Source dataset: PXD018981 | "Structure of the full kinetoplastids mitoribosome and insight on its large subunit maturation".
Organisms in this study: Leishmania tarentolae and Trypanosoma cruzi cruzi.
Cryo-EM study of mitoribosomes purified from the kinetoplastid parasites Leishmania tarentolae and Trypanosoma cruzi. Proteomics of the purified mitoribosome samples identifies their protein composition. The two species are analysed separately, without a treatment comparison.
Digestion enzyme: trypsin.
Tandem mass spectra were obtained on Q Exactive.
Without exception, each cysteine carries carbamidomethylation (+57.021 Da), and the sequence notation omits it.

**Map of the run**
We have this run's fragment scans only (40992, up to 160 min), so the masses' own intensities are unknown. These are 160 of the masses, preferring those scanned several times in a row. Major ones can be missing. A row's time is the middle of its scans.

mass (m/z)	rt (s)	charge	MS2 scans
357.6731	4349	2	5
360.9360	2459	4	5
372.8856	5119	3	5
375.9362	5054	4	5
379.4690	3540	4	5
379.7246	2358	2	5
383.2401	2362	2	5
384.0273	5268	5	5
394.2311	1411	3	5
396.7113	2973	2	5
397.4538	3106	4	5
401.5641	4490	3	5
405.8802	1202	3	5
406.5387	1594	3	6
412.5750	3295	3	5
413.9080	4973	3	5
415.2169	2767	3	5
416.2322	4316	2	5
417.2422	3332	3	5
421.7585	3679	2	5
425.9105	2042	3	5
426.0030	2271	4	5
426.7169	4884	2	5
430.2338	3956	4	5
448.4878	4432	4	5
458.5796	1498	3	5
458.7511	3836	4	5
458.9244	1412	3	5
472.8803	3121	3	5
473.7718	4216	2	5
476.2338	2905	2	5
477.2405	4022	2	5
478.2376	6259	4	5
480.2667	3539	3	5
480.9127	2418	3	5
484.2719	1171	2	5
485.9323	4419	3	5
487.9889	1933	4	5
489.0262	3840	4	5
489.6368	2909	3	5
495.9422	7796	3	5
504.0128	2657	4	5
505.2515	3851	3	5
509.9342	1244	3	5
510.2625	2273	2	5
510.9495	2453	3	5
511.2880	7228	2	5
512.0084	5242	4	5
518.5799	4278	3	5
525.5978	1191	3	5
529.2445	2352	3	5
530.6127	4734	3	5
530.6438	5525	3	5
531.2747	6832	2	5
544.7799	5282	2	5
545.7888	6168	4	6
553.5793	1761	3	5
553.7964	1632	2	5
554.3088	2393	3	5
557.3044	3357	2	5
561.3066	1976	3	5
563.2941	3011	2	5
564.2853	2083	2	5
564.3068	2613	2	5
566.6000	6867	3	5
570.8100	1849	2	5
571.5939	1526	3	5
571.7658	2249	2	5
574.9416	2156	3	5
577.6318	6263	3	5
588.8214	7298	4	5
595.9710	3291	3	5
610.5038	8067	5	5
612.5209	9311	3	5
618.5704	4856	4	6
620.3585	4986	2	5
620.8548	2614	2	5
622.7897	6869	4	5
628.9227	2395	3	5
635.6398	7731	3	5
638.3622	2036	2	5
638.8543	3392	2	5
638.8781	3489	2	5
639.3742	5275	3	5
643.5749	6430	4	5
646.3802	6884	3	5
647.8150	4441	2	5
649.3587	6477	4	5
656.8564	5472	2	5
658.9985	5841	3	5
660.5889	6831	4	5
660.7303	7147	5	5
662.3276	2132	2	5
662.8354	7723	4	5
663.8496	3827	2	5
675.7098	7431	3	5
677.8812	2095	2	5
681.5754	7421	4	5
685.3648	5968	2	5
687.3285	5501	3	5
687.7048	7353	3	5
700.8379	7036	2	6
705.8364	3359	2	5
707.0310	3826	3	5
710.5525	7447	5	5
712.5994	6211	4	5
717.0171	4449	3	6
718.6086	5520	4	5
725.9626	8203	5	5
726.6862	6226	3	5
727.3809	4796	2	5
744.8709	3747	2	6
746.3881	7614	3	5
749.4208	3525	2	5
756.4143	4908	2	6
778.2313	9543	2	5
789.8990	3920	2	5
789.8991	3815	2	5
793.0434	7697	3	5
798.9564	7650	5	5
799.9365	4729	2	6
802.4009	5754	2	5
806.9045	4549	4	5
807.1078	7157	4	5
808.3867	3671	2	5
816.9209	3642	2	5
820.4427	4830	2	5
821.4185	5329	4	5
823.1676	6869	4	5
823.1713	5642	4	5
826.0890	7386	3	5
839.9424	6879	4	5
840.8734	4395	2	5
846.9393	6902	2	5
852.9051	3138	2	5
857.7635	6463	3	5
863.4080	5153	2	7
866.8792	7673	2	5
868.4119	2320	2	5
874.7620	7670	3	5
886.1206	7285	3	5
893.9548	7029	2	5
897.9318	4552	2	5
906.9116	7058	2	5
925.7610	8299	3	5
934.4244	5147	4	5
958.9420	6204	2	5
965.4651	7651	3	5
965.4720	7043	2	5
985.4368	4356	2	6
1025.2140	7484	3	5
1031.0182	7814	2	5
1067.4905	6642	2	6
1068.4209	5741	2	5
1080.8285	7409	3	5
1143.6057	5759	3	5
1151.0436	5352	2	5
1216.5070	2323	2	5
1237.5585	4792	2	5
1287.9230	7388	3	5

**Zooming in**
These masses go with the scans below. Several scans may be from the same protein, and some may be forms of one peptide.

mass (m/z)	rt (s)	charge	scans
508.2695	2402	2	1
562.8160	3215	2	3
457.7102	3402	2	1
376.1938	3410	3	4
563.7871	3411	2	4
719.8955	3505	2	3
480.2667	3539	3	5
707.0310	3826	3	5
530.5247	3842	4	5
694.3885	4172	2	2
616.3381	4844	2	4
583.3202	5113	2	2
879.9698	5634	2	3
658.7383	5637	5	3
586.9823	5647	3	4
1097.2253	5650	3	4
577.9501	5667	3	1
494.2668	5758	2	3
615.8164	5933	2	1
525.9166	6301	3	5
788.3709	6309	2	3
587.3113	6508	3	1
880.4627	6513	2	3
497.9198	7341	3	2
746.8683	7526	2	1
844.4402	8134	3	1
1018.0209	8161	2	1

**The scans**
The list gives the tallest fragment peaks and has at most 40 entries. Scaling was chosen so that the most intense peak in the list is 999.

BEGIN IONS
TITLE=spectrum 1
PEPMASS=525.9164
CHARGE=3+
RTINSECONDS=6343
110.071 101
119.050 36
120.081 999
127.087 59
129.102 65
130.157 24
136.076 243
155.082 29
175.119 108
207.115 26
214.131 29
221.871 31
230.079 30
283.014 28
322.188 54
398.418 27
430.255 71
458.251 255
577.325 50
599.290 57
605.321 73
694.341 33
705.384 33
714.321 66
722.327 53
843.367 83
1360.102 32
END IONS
Peptide call: RGPFFQEDNYFR
ID confidence: almost certain, 99%
Close rivals: none in contention
Source protein: Uncharacterized protein (LtaPh_1507700, A0A640KDV4)
Peak annotations:
120.081  imm(F)
127.087  int(GP-CO)
136.076  imm(Y)
155.082  int(GP)
175.119  y1
214.131  b2
230.079  int(DN)
322.188  y2
430.255  a4
458.251  b4
577.325  a5
599.290  y4
605.321  b5
714.321  y5
843.367  y6

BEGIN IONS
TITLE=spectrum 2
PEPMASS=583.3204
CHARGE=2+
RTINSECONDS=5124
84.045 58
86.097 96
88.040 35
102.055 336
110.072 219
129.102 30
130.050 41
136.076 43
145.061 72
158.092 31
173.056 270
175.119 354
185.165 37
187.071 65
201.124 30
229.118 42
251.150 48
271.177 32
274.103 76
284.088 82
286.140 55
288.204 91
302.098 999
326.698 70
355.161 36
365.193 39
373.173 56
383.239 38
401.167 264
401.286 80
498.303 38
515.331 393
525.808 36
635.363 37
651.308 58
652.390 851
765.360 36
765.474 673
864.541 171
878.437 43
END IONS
Peptide call: DGEVLHNILR
ID confidence: almost certain, 99%
Close rivals: none in contention
Source protein: Uncharacterized protein (LtaPh_1507700, A0A640KDV4)
Peak annotations:
84.045  imm(E-H2O)
86.097  imm(L/I)
88.040  a1
102.055  imm(E)
110.072  imm(H)
145.061  a2
158.092  y1-NH3
173.056  b2
175.119  y1
187.071  int(GE)
201.124  int(EV-CO)
229.118  int(EV)
251.150  int(LH)
271.177  y2-NH3
274.103  a3
284.088  b3-H2O
286.140  int(GEV)
288.204  y2
302.098  b3
326.698  y5++
365.193  int(LHN)
373.173  a4
383.239  y6++
401.167  b4
401.286  y3
498.303  y4-NH3
515.331  y4
525.808  y9++
635.363  y5-NH3
651.308  b6
652.390  y5
765.360  b7
765.474  y6
864.541  y7
878.437  b8

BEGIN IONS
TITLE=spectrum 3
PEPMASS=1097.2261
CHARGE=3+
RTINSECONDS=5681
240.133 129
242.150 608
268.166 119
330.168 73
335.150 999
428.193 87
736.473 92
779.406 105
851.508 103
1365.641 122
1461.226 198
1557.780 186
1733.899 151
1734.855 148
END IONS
Peptide call: LQKPAVVDHDSVTVEDPNRVGLNAATLDCR
ID confidence: about even, 60%
Close rivals: none in contention
Source protein: Uncharacterized protein (LtaPh_1507700, A0A640KDV4), if the peptide is right
Peak annotations:
242.150  b2
268.166  int(PAV)
330.168  int(TVE)
335.150  y2
736.473  b7
851.508  b8

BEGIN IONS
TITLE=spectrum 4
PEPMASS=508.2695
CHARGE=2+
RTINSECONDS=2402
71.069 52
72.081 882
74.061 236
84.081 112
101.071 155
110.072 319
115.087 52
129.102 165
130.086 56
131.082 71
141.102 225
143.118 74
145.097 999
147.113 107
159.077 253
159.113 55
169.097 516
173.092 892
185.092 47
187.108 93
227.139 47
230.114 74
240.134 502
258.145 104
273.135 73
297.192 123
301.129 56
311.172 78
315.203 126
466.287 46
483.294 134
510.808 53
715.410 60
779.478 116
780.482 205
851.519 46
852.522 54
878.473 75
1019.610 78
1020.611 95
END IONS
Peptide call: HYENVVVR
ID confidence: highly likely, 90%
Close rivals: none in contention
Source protein: Uncharacterized protein (LtaPh_1507700, A0A640KDV4)
Peak annotations:
72.081  imm(V)
110.072  imm(H)
273.135  a2
301.129  b2
715.410  y6
878.473  y7

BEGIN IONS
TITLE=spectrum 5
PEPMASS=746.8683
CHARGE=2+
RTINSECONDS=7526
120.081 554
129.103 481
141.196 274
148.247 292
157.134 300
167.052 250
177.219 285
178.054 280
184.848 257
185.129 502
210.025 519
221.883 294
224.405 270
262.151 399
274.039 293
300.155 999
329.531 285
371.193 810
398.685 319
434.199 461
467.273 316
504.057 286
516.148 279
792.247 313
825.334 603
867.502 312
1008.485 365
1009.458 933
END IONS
Peptide call: LADAIAIFEDGN[+0.9840]SR
ID confidence: almost certain, 99%
Close rivals: none in contention
Source protein: Uncharacterized protein (LtaPh_1507700, A0A640KDV4)
Peak annotations:
120.081  imm(F)
157.134  a2
185.129  b2
262.151  y2
300.155  b3
371.193  b4
434.199  y4
825.334  y7
1009.458  y9

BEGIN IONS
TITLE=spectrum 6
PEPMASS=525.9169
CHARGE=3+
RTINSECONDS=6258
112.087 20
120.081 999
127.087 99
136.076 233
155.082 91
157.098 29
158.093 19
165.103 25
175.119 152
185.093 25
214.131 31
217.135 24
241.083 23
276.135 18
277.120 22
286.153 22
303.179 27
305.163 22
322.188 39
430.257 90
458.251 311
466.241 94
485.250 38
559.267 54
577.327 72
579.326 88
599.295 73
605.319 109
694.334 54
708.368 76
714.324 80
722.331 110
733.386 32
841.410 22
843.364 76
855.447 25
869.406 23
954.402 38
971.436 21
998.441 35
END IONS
Same precursor as scan 1. The peaks in common include scan 1's b2, b4, b5, y1, y2, y4, y5 and y6.
Peptide call: RGPFFQEDNYFR
ID confidence: almost certain, 99%
Close rivals: none in contention
Source protein: Uncharacterized protein (LtaPh_1507700, A0A640KDV4)
Peak annotations:
112.087  imm(R-NH3)
120.081  imm(F)
127.087  int(GP-CO)
136.076  imm(Y)
155.082  int(GP)
158.093  y1-NH3
175.119  y1
214.131  b2
276.135  int(FQ)
305.163  y2-NH3
322.188  y2
430.257  a4
458.251  b4
485.250  y3
577.327  a5
599.295  y4
605.319  b5
714.324  y5
733.386  b6
843.364  y6
954.402  y7-NH3

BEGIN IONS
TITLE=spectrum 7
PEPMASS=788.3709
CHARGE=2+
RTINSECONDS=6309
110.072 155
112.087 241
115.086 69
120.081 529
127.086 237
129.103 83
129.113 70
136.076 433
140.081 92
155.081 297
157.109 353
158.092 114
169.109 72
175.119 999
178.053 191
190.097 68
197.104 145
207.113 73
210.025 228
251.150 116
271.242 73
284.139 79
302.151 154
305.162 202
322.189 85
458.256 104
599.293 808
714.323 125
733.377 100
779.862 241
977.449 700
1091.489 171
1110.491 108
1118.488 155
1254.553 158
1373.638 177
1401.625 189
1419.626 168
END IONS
The same neutral mass as scan 1, at another charge. Recurring here: that scan's b4, y1, y2, y4 and y5.
Peptide call: RGPFFQEDNYFR
ID confidence: almost certain, 99%
Close rivals: none in contention
Source protein: Uncharacterized protein (LtaPh_1507700, A0A640KDV4)
Peak annotations:
112.087  imm(R-NH3)
120.081  imm(F)
127.086  int(GP-CO)
129.113  a1
136.076  imm(Y)
155.081  int(GP)
157.109  y1-H2O
158.092  y1-NH3
175.119  y1
197.104  b2-NH3
302.151  int(GPF)
305.162  y2-NH3
322.189  y2
458.256  b4
599.293  y4
714.323  y5
733.377  b6
779.862  precursor-NH3++
977.449  b8
1091.489  b9
1118.488  y8
1254.553  b10
1401.625  b11
1419.626  y11

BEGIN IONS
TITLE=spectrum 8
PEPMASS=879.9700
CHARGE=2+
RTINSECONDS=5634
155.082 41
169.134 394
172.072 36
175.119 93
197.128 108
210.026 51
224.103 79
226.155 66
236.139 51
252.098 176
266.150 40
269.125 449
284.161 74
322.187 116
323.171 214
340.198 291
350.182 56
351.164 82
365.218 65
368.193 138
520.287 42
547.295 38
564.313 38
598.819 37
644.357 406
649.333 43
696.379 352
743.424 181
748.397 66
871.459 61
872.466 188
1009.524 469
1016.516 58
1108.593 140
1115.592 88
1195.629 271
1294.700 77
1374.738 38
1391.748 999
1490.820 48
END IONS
Peptide call: NGPVPVSVHEVPLMQR
ID confidence: almost certain, 99%
Close rivals: none in contention
Source protein: Uncharacterized protein (LtaPh_1507700, A0A640KDV4)
Peak annotations:
155.082  int(GP)
169.134  int(PV-CO)
172.072  b2
175.119  y1
197.128  int(PV)
252.098  b3-NH3
266.150  int(PVS-H2O)
269.125  b3
284.161  int(PVS)
340.198  a4
350.182  b4-H2O
351.164  b4-NH3
368.193  b4
520.287  int(PVSVH)
564.313  b6
644.357  y5
649.333  int(PVSVHE)
696.379  y12++
743.424  y6
871.459  precursor-NH3++
872.466  y7
1009.524  y8
1016.516  b10
1108.593  y9
1115.592  b11
1195.629  y10
1294.700  y11
1391.748  y12
1490.820  y13

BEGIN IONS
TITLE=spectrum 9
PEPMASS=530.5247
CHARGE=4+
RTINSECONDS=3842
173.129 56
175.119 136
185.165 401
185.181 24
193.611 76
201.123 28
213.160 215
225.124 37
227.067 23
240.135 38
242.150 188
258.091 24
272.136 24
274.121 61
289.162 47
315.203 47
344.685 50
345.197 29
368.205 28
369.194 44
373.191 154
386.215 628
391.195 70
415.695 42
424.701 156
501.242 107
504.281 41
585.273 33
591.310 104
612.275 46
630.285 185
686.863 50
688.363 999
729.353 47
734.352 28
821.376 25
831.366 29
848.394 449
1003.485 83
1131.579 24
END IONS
Peptide call: LQKPAVVDHDSVTVEDPNR
ID confidence: highly likely, 90%
Close rivals: none in contention
Source protein: Uncharacterized protein (LtaPh_1507700, A0A640KDV4)
Peak annotations:
175.119  y1
193.611  y3++
225.124  b2-NH3
242.150  b2
272.136  y2-NH3
289.162  y2
368.205  y3-H2O
386.215  y3
501.242  y4
612.275  y5-H2O
630.285  y5
686.863  b13-H2O++
729.353  y6

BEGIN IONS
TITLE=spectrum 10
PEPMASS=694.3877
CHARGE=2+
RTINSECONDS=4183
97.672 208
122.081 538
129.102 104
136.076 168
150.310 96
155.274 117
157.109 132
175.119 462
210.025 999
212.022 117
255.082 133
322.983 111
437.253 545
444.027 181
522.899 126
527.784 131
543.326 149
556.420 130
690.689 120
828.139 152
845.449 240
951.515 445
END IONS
Peptide call: RVTSVPPVDVYR
ID confidence: highly likely, 90%
Close rivals: none in contention
Source protein: Uncharacterized protein (LtaPh_1507700, A0A640KDV4)
Peak annotations:
136.076  imm(Y)
157.109  y1-H2O
175.119  y1
437.253  y3
543.326  b5
845.449  y7
951.515  b9

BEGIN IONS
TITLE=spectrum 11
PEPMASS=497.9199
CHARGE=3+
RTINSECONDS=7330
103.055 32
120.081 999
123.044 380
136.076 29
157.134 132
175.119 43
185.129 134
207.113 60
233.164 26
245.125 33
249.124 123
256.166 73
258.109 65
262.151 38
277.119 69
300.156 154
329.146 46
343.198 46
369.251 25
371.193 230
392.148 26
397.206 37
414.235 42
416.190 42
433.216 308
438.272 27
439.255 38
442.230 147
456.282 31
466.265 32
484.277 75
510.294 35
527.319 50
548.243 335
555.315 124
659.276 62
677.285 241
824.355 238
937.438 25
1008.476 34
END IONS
Against scan 5, the neutral mass is about 0.98 Da lighter. Shared peaks include scan 5's b2, b3, b4 and y2. Shifted by that mass: that scan's y4 to 433.216, y7 to 824.355, y9 to 1008.476.
Peptide call: LADAIAIFEDGNSR
ID confidence: almost certain, 99%
Close rivals: none in contention
Source protein: Uncharacterized protein (LtaPh_1507700, A0A640KDV4)
Peak annotations:
120.081  imm(F)
157.134  a2
175.119  y1
185.129  b2
245.125  y2-NH3
249.124  int(FE-CO)
256.166  int(AIA)
258.109  int(ADA)
262.151  y2
277.119  int(FE)
300.156  b3
343.198  a4
369.251  int(AIAI)
371.193  b4
392.148  int(FED)
416.190  y4-NH3
433.216  y4
456.282  a5
466.265  b5-H2O
484.277  b5
527.319  a6
548.243  y5
555.315  b6
659.276  y6-H2O
677.285  y6
824.355  y7
937.438  y8
1008.476  y9

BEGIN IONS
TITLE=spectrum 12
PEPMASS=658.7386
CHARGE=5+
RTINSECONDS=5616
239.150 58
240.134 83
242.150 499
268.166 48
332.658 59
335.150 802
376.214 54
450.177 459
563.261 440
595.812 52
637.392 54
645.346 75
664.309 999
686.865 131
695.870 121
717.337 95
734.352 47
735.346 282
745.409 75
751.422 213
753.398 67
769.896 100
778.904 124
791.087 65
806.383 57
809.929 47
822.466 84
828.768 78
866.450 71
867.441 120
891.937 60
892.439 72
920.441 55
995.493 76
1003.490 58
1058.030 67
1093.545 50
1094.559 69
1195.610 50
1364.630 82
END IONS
Peptide call: LQKPAVVDHDSVTVEDPNRVGLNAATLDCR
ID confidence: almost certain, 99%
Close rivals: none in contention
Source protein: Uncharacterized protein (LtaPh_1507700, A0A640KDV4)
Peak annotations:
242.150  b2
268.166  int(PAV)
332.658  y5++
335.150  y2
450.177  y3
563.261  y4
595.812  b11++
645.346  b12++
664.309  y5
686.865  b13-H2O++
695.870  b13++
717.337  y6-H2O
735.346  y6
745.409  b14++
769.896  y14-H2O++
778.904  y14++
806.383  y7
809.929  b15++
828.768  b23+++
867.441  b16++
891.937  y16-H2O++
892.439  y16-H2O++ iso1

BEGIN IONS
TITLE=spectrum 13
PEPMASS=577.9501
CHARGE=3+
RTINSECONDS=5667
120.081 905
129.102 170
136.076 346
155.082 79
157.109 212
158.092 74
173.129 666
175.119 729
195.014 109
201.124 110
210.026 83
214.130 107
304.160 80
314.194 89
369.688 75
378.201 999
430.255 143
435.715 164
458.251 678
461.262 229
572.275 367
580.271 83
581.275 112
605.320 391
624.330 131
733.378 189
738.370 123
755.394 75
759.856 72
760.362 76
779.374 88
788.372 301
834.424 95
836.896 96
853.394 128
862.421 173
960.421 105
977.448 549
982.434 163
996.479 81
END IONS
Against scan 6, the neutral mass is about 156.10 Da heavier. Shared peaks include that scan's b2, b4, b5, b6 and y1. Shifted by that mass: that scan's y4 to 755.394 (y5 here).
Peptide call: RGPFFQEDNYFRR
ID confidence: almost certain, 99%
Close rivals: none in contention
Source protein: Uncharacterized protein (LtaPh_1507700, A0A640KDV4)
Peak annotations:
120.081  imm(F)
136.076  imm(Y)
155.082  int(GP)
157.109  y1-H2O
158.092  y1-NH3
175.119  y1
214.130  b2
314.194  y2-NH3
369.688  y5-NH3++
378.201  y5++
430.255  a4
435.715  y6++
458.251  b4
461.262  y3-NH3
572.275  precursor-NH3+++
605.320  b5
624.330  y4-NH3
733.378  b6
738.370  y5-NH3
755.394  y5
759.856  y11++
760.362  y11++ iso1
788.372  y12++
834.424  a7
853.394  y6-NH3
862.421  b7
960.421  b8-NH3
977.448  b8
982.434  y7-NH3

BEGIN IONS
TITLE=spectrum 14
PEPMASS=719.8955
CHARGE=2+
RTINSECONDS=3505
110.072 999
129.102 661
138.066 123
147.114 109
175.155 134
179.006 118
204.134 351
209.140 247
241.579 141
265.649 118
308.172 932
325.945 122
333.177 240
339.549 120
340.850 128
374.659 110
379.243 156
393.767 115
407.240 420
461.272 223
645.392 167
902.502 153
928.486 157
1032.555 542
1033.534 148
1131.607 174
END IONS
Peptide call: LGHVMQQALKEGK
ID confidence: almost certain, 99%
Close rivals: none in contention
Source protein: Uncharacterized protein (LtaPh_1507700, A0A640KDV4)
Peak annotations:
110.072  imm(H)
129.102  y1-H2O
147.114  y1
204.134  y2
308.172  b3
333.177  y3
379.243  a4
407.240  b4
461.272  y4
645.392  y6
1032.555  y9

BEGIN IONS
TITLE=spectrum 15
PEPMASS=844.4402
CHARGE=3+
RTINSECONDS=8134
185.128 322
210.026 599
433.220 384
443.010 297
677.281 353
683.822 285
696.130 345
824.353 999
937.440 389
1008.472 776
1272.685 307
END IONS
Against scan 11, the neutral mass is about 1039.56 Da heavier. The peaks in common include scan 11's y4, y6, y7, y8 and y9.
Peptide call: ALTAACVPGAKLADAIAIFEDGNSR
ID confidence: highly likely, 90%
Close rivals: none in contention
Source protein: Uncharacterized protein (LtaPh_1507700, A0A640KDV4)
Peak annotations:
185.128  b2
433.220  y4
677.281  y6
824.353  y7
937.440  y8
1008.472  y9

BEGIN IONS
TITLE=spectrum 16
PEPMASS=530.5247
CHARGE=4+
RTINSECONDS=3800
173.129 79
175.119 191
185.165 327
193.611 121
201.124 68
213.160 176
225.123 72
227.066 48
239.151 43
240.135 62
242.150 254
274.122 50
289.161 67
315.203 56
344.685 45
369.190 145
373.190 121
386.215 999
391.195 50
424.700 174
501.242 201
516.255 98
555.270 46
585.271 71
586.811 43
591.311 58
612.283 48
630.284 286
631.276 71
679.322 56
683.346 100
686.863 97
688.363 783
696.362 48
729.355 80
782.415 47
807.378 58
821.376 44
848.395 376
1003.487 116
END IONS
Same precursor as scan 9. The peaks in common include that scan's b2, y1, y2, y3, y3++, y4, y5 and y6.
Peptide call: LQKPAVVDHDSVTVEDPNR
ID confidence: highly likely, 90%
Close rivals: none in contention
Source protein: Uncharacterized protein (LtaPh_1507700, A0A640KDV4)
Peak annotations:
173.129  int(VT-CO)
175.119  y1
193.611  y3++
201.124  int(VT)
225.123  b2-NH3
242.150  b2
289.161  y2
369.190  y3-NH3
386.215  y3
501.242  y4
586.811  b11-H2O++
630.284  y5
686.863  b13-H2O++
729.355  y6

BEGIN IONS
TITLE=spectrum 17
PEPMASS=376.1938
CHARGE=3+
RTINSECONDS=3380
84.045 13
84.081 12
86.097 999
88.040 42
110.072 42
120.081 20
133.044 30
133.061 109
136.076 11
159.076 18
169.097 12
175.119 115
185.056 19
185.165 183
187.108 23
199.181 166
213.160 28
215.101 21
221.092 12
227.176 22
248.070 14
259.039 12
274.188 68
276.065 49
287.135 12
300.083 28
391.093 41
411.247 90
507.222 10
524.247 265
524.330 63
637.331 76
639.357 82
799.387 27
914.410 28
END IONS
Peptide call: LVDCDLHVR
ID confidence: almost certain, 99%
Close rivals: none in contention
Source protein: Uncharacterized protein (LtaPh_1507700, A0A640KDV4)
Peak annotations:
86.097  imm(L/I)
88.040  imm(D)
110.072  imm(H)
133.044  imm(C(cam))
175.119  y1
185.165  a2
187.108  int(VD-CO)
213.160  b2
215.101  int(VD)
248.070  int(DC-CO)
274.188  y2
276.065  int(DC)
391.093  int(DCD)
411.247  y3
524.330  y4
639.357  y5
799.387  y6
914.410  y7

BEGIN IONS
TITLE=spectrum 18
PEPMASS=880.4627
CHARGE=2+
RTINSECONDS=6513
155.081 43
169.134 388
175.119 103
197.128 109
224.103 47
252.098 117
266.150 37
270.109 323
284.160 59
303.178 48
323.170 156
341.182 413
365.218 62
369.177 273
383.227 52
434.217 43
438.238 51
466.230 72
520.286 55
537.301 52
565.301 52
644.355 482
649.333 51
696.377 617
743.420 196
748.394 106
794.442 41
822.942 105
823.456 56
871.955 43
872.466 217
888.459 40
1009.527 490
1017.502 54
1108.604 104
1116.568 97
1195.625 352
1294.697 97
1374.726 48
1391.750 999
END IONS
Compared with scan 8, this peptide measures about 0.99 Da heavier. Shared peaks include that scan's y6, y7, y8, y9, y10, y11, y12 and y12++. Moved by the same mass: that scan's b3 to 270.109, b4 to 369.177, b6 to 565.301, b10 to 1017.502, b11 to 1116.568.
Peptide call: N[+0.9840]GPVPVSVHEVPLMQR
ID confidence: almost certain, 98%
Close rivals: none in contention
Source protein: Uncharacterized protein (LtaPh_1507700, A0A640KDV4)
Peak annotations:
155.081  int(GP)
169.134  int(PV-CO)
175.119  y1
197.128  int(PV)
252.098  b3-H2O
266.150  int(PVS-H2O)
270.109  b3
284.160  int(PVS)
303.178  y2
341.182  a4
369.177  b4
383.227  int(VPVS)
434.217  y3
438.238  a5
466.230  b5
520.286  int(PVSVH)
537.301  a6
565.301  b6
644.355  y5
649.333  int(PVSVHE)
696.377  y12++
743.420  y6
794.442  y14++
822.942  y15++
871.955  precursor-NH3++
872.466  y7
888.459  b9
1009.527  y8
1017.502  b10
1108.604  y9
1116.568  b11
1195.625  y10
1294.697  y11
1374.726  y12-NH3
1391.750  y12

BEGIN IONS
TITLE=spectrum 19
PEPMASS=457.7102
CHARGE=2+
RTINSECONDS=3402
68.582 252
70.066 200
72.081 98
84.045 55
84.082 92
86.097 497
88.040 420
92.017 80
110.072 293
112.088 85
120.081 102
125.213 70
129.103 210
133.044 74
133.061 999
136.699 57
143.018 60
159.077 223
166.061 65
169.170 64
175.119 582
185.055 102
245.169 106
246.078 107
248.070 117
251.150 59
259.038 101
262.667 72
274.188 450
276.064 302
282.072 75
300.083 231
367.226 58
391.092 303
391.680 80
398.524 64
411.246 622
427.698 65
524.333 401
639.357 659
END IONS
Relative to scan 17, this peptide measures about 212.15 Da lighter. Recurring here: scan 17's y1, y2, y3, y4 and y5.
Peptide call: DCDLHVR
ID confidence: almost certain, 98%
Close rivals: none in contention
Source protein: Uncharacterized protein (LtaPh_1507700, A0A640KDV4)
Peak annotations:
72.081  imm(V)
86.097  imm(L/I)
88.040  a1
110.072  imm(H)
112.088  imm(R-NH3)
133.044  imm(C(cam))
175.119  y1
248.070  a2
251.150  int(LH)
262.667  y4++
274.188  y2
276.064  b2
391.092  b3
391.680  y6-NH3++
411.246  y3
524.333  y4
639.357  y5

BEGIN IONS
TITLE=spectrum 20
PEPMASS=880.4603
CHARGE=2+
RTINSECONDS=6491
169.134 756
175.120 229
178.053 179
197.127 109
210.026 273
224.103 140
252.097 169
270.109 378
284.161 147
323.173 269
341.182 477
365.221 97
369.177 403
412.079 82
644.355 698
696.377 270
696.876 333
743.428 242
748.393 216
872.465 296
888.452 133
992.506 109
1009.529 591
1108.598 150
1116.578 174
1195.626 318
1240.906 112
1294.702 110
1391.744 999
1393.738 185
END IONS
The same precursor as scan 18 and at about the same time. Shared peaks include scan 18's y6, y7, y8, y9, y10, y11, y12 and y12++.
Peptide call: N[+0.9840]GPVPVSVHEVPLMQR
ID confidence: almost certain, 98%
Close rivals: none in contention
Source protein: Uncharacterized protein (LtaPh_1507700, A0A640KDV4)
Peak annotations:
169.134  int(PV-CO)
175.120  y1
197.127  int(PV)
252.097  b3-H2O
270.109  b3
284.161  int(PVS)
341.182  a4
369.177  b4
644.355  y5
696.377  y12++
696.876  y12++ iso1
743.428  y6
872.465  y7
888.452  b9
992.506  y8-NH3
1009.529  y8
1108.598  y9
1116.578  b11
1195.626  y10
1294.702  y11
1391.744  y12

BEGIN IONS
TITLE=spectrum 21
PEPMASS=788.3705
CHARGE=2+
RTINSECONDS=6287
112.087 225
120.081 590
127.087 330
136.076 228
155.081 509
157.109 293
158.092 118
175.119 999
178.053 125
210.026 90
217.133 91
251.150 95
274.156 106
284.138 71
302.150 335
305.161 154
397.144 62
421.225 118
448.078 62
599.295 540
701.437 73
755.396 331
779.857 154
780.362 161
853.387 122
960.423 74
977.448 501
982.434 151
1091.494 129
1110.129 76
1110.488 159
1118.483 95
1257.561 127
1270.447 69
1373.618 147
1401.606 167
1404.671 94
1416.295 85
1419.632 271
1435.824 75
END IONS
Same precursor as scan 7 and at about the same time. Shared peaks include that scan's b8, b9, b11, y1, y4, y8 and y11.
Peptide call: RGPFFQEDNYFR
ID confidence: highly likely, 90%
Close rivals: none in contention
Source protein: Uncharacterized protein (LtaPh_1507700, A0A640KDV4)
Peak annotations:
112.087  imm(R-NH3)
120.081  imm(F)
127.087  int(GP-CO)
136.076  imm(Y)
155.081  int(GP)
157.109  y1-H2O
158.092  y1-NH3
175.119  y1
302.150  int(GPF)
305.161  y2-NH3
599.295  y4
779.857  precursor-NH3++
780.362  precursor-NH3++ iso1
960.423  b8-NH3
977.448  b8
1091.494  b9
1118.483  y8
1401.606  b11
1419.632  y11

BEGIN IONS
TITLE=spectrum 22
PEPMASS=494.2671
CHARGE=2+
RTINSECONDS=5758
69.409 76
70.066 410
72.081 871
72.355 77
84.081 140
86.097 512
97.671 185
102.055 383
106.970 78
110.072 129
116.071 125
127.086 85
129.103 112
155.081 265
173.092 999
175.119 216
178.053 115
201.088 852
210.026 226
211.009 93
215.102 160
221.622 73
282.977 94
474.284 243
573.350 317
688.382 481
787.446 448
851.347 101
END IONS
Peptide call: AEVDVIWR
ID confidence: almost certain, 99%
Close rivals: none in contention
Source protein: Uncharacterized protein (LtaPh_1507700, A0A640KDV4)
Peak annotations:
72.081  imm(V)
86.097  imm(L/I)
102.055  imm(E)
173.092  a2
175.119  y1
201.088  b2
215.102  int(VD)
474.284  y3
573.350  y4
688.382  y5
787.446  y6

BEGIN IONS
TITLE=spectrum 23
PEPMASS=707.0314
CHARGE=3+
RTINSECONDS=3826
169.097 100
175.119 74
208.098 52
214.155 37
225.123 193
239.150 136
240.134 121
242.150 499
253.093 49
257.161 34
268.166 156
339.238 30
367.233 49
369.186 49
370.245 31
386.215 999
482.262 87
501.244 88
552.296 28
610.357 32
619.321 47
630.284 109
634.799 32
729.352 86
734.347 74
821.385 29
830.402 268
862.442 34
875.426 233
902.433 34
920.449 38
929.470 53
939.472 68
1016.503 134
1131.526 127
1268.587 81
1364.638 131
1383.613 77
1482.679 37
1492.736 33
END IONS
Same neutral mass as scan 9, at another charge and at about the same time. The peaks in common include scan 9's b2, y1, y3, y4, y5 and y6.
Peptide call: LQKPAVVDHDSVTVEDPNR
ID confidence: almost certain, 99%
Close rivals: none in contention
Source protein: Uncharacterized protein (LtaPh_1507700, A0A640KDV4)
Peak annotations:
169.097  int(PA)
175.119  y1
214.155  a2
225.123  b2-NH3
242.150  b2
253.093  int(DH)
257.161  int(QK)
268.166  int(PAV)
367.233  int(PAVV)
369.186  y3-NH3
370.245  b3
386.215  y3
482.262  int(PAVVD)
501.244  y4
552.296  b10++
619.321  int(PAVVDH)
630.284  y5
634.799  y11++
729.352  y6
830.402  y7
875.426  y16++
929.470  y8
939.472  y17++
1016.503  y9
1131.526  y10
1268.587  y11
1383.613  y12
1482.679  y13

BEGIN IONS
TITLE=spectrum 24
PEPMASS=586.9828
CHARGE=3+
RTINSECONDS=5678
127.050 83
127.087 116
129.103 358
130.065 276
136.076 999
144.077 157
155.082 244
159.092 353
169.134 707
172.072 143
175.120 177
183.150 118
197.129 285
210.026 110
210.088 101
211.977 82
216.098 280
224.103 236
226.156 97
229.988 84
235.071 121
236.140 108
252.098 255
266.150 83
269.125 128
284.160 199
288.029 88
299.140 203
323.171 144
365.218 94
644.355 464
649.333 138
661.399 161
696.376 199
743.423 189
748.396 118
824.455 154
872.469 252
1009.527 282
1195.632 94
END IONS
Same neutral mass as scan 8, in a different charge state. Shared peaks include that scan's b3, y1, y5, y6, y7, y8, y10 and y12++.
Peptide call: NGPVPVSVHEVPLMQR
ID confidence: almost certain, 99%
Close rivals: none in contention
Source protein: Uncharacterized protein (LtaPh_1507700, A0A640KDV4)
Peak annotations:
144.077  a2
172.072  b2
175.120  y1
252.098  b3-NH3
266.150  int(PVS-H2O)
269.125  b3
284.160  int(PVS)
644.355  y5
649.333  int(PVSVHE)
696.376  y12++
743.423  y6
872.469  y7
1009.527  y8
1195.632  y10

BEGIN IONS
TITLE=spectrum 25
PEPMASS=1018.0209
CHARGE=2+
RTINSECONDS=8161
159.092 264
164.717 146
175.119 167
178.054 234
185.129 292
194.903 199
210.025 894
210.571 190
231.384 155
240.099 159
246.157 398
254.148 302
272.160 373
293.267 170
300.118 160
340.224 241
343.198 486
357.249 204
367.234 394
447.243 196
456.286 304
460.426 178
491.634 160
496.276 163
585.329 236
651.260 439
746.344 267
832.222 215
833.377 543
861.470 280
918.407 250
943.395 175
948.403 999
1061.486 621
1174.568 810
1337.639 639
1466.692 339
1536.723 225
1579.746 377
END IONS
Peptide call: IASLALEYLLDSNAGEEAR
ID confidence: almost certain, 99%
Close rivals: none in contention
Source protein: Uncharacterized protein (LtaPh_1507700, A0A640KDV4)
Peak annotations:
175.119  y1
185.129  b2
246.157  y2
254.148  b3-H2O
272.160  b3
343.198  int(ASLA)
367.234  b4-H2O
456.286  b5
746.344  y7
833.377  y8
861.470  b8
948.403  y9
1061.486  y10
1174.568  y11
1337.639  y12
1466.692  y13
1579.746  y14

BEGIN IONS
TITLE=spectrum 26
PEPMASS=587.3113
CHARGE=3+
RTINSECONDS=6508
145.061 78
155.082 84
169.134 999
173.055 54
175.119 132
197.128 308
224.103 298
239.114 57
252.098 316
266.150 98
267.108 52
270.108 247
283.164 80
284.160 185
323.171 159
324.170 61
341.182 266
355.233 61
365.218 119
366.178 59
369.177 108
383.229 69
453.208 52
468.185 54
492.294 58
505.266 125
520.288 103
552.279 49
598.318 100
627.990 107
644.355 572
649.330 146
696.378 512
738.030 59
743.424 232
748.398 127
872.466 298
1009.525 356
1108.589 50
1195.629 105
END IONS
Same neutral mass as scan 18, in a different charge state and at about the same time. Recurring here: scan 18's y1, y5, y6, y7, y8, y9, y10 and y12++.
Peptide call: N[+0.9840]GPVPVSVHEVPLMQR
ID confidence: highly likely, 95%
Close rivals: none in contention
Source protein: Uncharacterized protein (LtaPh_1507700, A0A640KDV4)
Peak annotations:
145.061  a2
155.082  int(GP)
169.134  int(PV-CO)
173.055  b2
175.119  y1
197.128  int(PV)
239.114  int(HE-CO)
252.098  b3-H2O
266.150  int(PVS-H2O)
267.108  int(HE)
270.108  b3
284.160  int(PVS)
341.182  a4
366.178  int(VHE)
369.177  b4
383.229  int(VPVS)
453.208  int(SVHE)
505.266  y8++
520.288  int(PVSVH)
598.318  y10++
644.355  y5
649.330  int(PVSVHE)
696.378  y12++
743.424  y6
872.466  y7
1009.525  y8
1108.589  y9
1195.629  y10

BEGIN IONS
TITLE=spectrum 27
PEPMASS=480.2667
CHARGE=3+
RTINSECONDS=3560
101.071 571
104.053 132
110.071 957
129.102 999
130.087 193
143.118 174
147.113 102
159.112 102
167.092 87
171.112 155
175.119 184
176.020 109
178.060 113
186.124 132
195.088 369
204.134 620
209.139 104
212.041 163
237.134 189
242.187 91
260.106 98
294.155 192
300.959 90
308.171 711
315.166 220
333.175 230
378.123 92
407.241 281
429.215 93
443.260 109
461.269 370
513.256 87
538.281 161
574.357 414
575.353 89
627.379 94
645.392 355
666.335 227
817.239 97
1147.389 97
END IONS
The same neutral mass as scan 14, at another charge. Recurring here: scan 14's b3, b4, y1, y2, y3, y4 and y6.
Peptide call: LGHVMQQALKEGK
ID confidence: almost certain, 99%
Close rivals: none in contention
Source protein: Uncharacterized protein (LtaPh_1507700, A0A640KDV4)
Peak annotations:
101.071  imm(Q)
104.053  imm(M)
110.071  imm(H)
129.102  y1-H2O
130.087  y1-NH3
143.118  a2
147.113  y1
167.092  y3++
171.112  b2
186.124  y2-H2O
195.088  int(GH)
204.134  y2
209.139  int(HV-CO)
237.134  int(HV)
242.187  int(LK)
260.106  int(MQ)
294.155  int(GHV)
308.171  b3
315.166  y3-H2O
333.175  y3
407.241  b4
443.260  y4-H2O
461.269  y4
538.281  b5
574.357  y5
627.379  y6-H2O
645.392  y6
666.335  b6

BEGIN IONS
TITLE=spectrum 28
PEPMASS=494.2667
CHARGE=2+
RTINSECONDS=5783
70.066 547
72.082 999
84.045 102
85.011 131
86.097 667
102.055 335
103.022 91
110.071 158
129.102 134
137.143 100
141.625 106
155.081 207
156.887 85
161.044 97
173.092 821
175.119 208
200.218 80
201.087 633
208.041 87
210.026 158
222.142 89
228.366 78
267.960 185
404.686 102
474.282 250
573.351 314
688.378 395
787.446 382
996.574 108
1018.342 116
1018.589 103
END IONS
Same precursor as scan 22 and at about the same time. Recurring here: scan 22's b2, y1, y3, y4, y5 and y6.
Peptide call: AEVDVIWR
ID confidence: almost certain, 99%
Close rivals: none in contention
Source protein: Uncharacterized protein (LtaPh_1507700, A0A640KDV4)
Peak annotations:
72.082  imm(V)
84.045  imm(E-H2O)
86.097  imm(L/I)
102.055  imm(E)
173.092  a2
175.119  y1
201.087  b2
474.282  y3
573.351  y4
688.378  y5
787.446  y6

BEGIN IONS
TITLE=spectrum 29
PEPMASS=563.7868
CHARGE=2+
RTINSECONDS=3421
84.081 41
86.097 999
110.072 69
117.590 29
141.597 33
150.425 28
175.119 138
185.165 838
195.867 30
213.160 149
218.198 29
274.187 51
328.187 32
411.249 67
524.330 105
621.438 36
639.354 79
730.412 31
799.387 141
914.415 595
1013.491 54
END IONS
The same neutral mass as scan 17, at another charge. Recurring here: scan 17's b2, y1, y2, y3, y4, y5, y6 and y7.
Peptide call: LVDCDLHVR
ID confidence: almost certain, 99%
Close rivals: none in contention
Source protein: Uncharacterized protein (LtaPh_1507700, A0A640KDV4)
Peak annotations:
86.097  imm(L/I)
110.072  imm(H)
175.119  y1
185.165  a2
213.160  b2
274.187  y2
328.187  b3
411.249  y3
524.330  y4
639.354  y5
799.387  y6
914.415  y7
1013.491  y8

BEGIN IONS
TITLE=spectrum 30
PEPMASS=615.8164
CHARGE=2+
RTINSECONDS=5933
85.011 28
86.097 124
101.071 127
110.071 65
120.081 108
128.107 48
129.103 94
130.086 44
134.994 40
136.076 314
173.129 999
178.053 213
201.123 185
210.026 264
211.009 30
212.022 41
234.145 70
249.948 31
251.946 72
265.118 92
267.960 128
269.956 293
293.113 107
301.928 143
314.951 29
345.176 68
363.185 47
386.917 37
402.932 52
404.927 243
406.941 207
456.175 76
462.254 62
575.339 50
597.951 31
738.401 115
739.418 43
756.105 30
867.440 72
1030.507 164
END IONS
Peptide call: TVYEYLVESK
ID confidence: almost certain, 99%
Close rivals: none in contention
Source protein: Uncharacterized protein (LtaPh_1507700, A0A640KDV4)
Peak annotations:
86.097  imm(L/I)
129.103  y1-H2O
130.086  y1-NH3
136.076  imm(Y)
173.129  a2
201.123  b2
234.145  y2
265.118  int(YE-CO)
293.113  int(YE)
345.176  y3-H2O
363.185  y3
456.175  int(YEY)
462.254  y4
575.339  y5
738.401  y6
867.440  y7
1030.507  y8

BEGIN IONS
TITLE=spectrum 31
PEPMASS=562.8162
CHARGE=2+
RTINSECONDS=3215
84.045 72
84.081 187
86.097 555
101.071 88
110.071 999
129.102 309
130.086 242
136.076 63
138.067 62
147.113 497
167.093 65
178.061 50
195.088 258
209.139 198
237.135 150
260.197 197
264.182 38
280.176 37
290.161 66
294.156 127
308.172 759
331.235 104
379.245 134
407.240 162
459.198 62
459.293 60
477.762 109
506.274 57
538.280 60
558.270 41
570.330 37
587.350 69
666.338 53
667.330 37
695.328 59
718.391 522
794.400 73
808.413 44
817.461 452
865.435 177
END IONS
Compared with scan 14, the neutral mass is about 314.16 Da lighter. The peaks in common include that scan's b3, b4 and y1. Moved by the same mass: that scan's y6 to 331.235 (y3 here), y9 to 718.391 (y6 here).
Peptide call: LGHVMQQALK
ID confidence: almost certain, 99%
Close rivals: none in contention
Source protein: Uncharacterized protein (LtaPh_1507700, A0A640KDV4)
Peak annotations:
84.045  imm(Q-NH3)
84.081  imm(K-NH3)
86.097  imm(L/I)
101.071  imm(Q)
110.071  imm(H)
129.102  y1-H2O
130.086  y1-NH3
147.113  y1
167.093  int(GH-CO)
195.088  int(GH)
209.139  int(HV-CO)
237.135  int(HV)
260.197  y2
280.176  a3
290.161  b3-H2O
294.156  int(GHV)
308.172  b3
331.235  y3
379.245  a4
407.240  b4
459.198  int(MQQA)
459.293  y4
477.762  y8++
506.274  y9++
538.280  b5
570.330  y5-NH3
587.350  y5
666.338  b6
718.391  y6
794.400  b7
817.461  y7
865.435  b8

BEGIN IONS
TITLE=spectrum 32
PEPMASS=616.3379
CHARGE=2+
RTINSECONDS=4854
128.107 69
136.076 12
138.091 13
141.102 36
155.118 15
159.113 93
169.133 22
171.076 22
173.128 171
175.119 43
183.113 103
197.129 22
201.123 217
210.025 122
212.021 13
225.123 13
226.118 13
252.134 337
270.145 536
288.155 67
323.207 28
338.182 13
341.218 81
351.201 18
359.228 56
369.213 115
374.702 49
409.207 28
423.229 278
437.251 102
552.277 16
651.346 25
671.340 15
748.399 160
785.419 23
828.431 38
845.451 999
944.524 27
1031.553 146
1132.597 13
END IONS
Relative to scan 10, the neutral mass is about 156.10 Da lighter. Recurring here: scan 10's y1, y3 and y7.
Peptide call: VTSVPPVDVYR
ID confidence: almost certain, 99%
Close rivals: none in contention
Source protein: Uncharacterized protein (LtaPh_1507700, A0A640KDV4)
Peak annotations:
136.076  imm(Y)
169.133  int(VP-CO)
173.128  a2
175.119  y1
183.113  b2-H2O
197.129  int(VP)
201.123  b2
270.145  b3-H2O
288.155  b3
338.182  y2
369.213  b4-H2O
374.702  y6++
409.207  int(PPVD)
423.229  y7++
437.251  y3
552.277  y4
651.346  y5
671.340  int(PPVDVY)
748.399  y6
828.431  y7-NH3
845.451  y7
944.524  y8
1031.553  y9
1132.597  y10

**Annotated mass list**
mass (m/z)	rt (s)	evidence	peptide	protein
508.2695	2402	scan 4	HYENVVVR	Uncharacterized protein (A0A640KDV4)
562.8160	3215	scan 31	LGHVMQQALK	Uncharacterized protein (A0A640KDV4)
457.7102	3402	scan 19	DCDLHVR	Uncharacterized protein (A0A640KDV4)
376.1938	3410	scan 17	LVDCDLHVR	Uncharacterized protein (A0A640KDV4)
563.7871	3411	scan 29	LVDCDLHVR	Uncharacterized protein (A0A640KDV4)
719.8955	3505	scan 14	LGHVMQQALKEGK	Uncharacterized protein (A0A640KDV4)
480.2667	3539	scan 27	LGHVMQQALKEGK	Uncharacterized protein (A0A640KDV4)
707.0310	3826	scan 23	LQKPAVVDHDSVTVEDPNR	Uncharacterized protein (A0A640KDV4)
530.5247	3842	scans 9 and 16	LQKPAVVDHDSVTVEDPNR	Uncharacterized protein (A0A640KDV4)
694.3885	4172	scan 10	RVTSVPPVDVYR	Uncharacterized protein (A0A640KDV4)
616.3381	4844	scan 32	VTSVPPVDVYR	Uncharacterized protein (A0A640KDV4)
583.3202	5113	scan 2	DGEVLHNILR	Uncharacterized protein (A0A640KDV4)
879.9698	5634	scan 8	NGPVPVSVHEVPLMQR	Uncharacterized protein (A0A640KDV4)
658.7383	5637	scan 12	LQKPAVVDHDSVTVEDPNRVGLNAATLDCR	Uncharacterized protein (A0A640KDV4)
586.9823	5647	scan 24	NGPVPVSVHEVPLMQR	Uncharacterized protein (A0A640KDV4)
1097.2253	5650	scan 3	LQKPAVVDHDSVTVEDPNRVGLNAATLDCR (uncertain)	Uncharacterized protein (A0A640KDV4), if the peptide is right
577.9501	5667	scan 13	RGPFFQEDNYFRR	Uncharacterized protein (A0A640KDV4)
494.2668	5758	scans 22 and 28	AEVDVIWR	Uncharacterized protein (A0A640KDV4)
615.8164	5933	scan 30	TVYEYLVESK	Uncharacterized protein (A0A640KDV4)
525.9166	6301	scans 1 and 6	RGPFFQEDNYFR	Uncharacterized protein (A0A640KDV4)
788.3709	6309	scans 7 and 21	RGPFFQEDNYFR	Uncharacterized protein (A0A640KDV4)
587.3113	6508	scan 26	N[+0.9840]GPVPVSVHEVPLMQR	Uncharacterized protein (A0A640KDV4)
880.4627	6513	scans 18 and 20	N[+0.9840]GPVPVSVHEVPLMQR	Uncharacterized protein (A0A640KDV4)
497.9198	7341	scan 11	LADAIAIFEDGNSR	Uncharacterized protein (A0A640KDV4)
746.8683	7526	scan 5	LADAIAIFEDGN[+0.9840]SR	Uncharacterized protein (A0A640KDV4)
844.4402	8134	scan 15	ALTAACVPGAKLADAIAIFEDGNSR	Uncharacterized protein (A0A640KDV4)
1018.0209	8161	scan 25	IASLALEYLLDSNAGEEAR	Uncharacterized protein (A0A640KDV4)

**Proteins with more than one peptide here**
- Scans 1, 2, 4, 5, 6, 7, 8, 9, 10, 11, 12, 13, 14, 15, 16, 17, 18, 19, 20, 21, 22, 23, 24, 25, 26, 27, 28, 29, 30, 31 and 32: 18 peptides of Uncharacterized protein (LtaPh_1507700, A0A640KDV4). These scans cover residues 132-161, 170-182, 189-204, 223-259, 266-275, 297-312 and 315-365 of its 655 residues. Scan 3 may belong here too.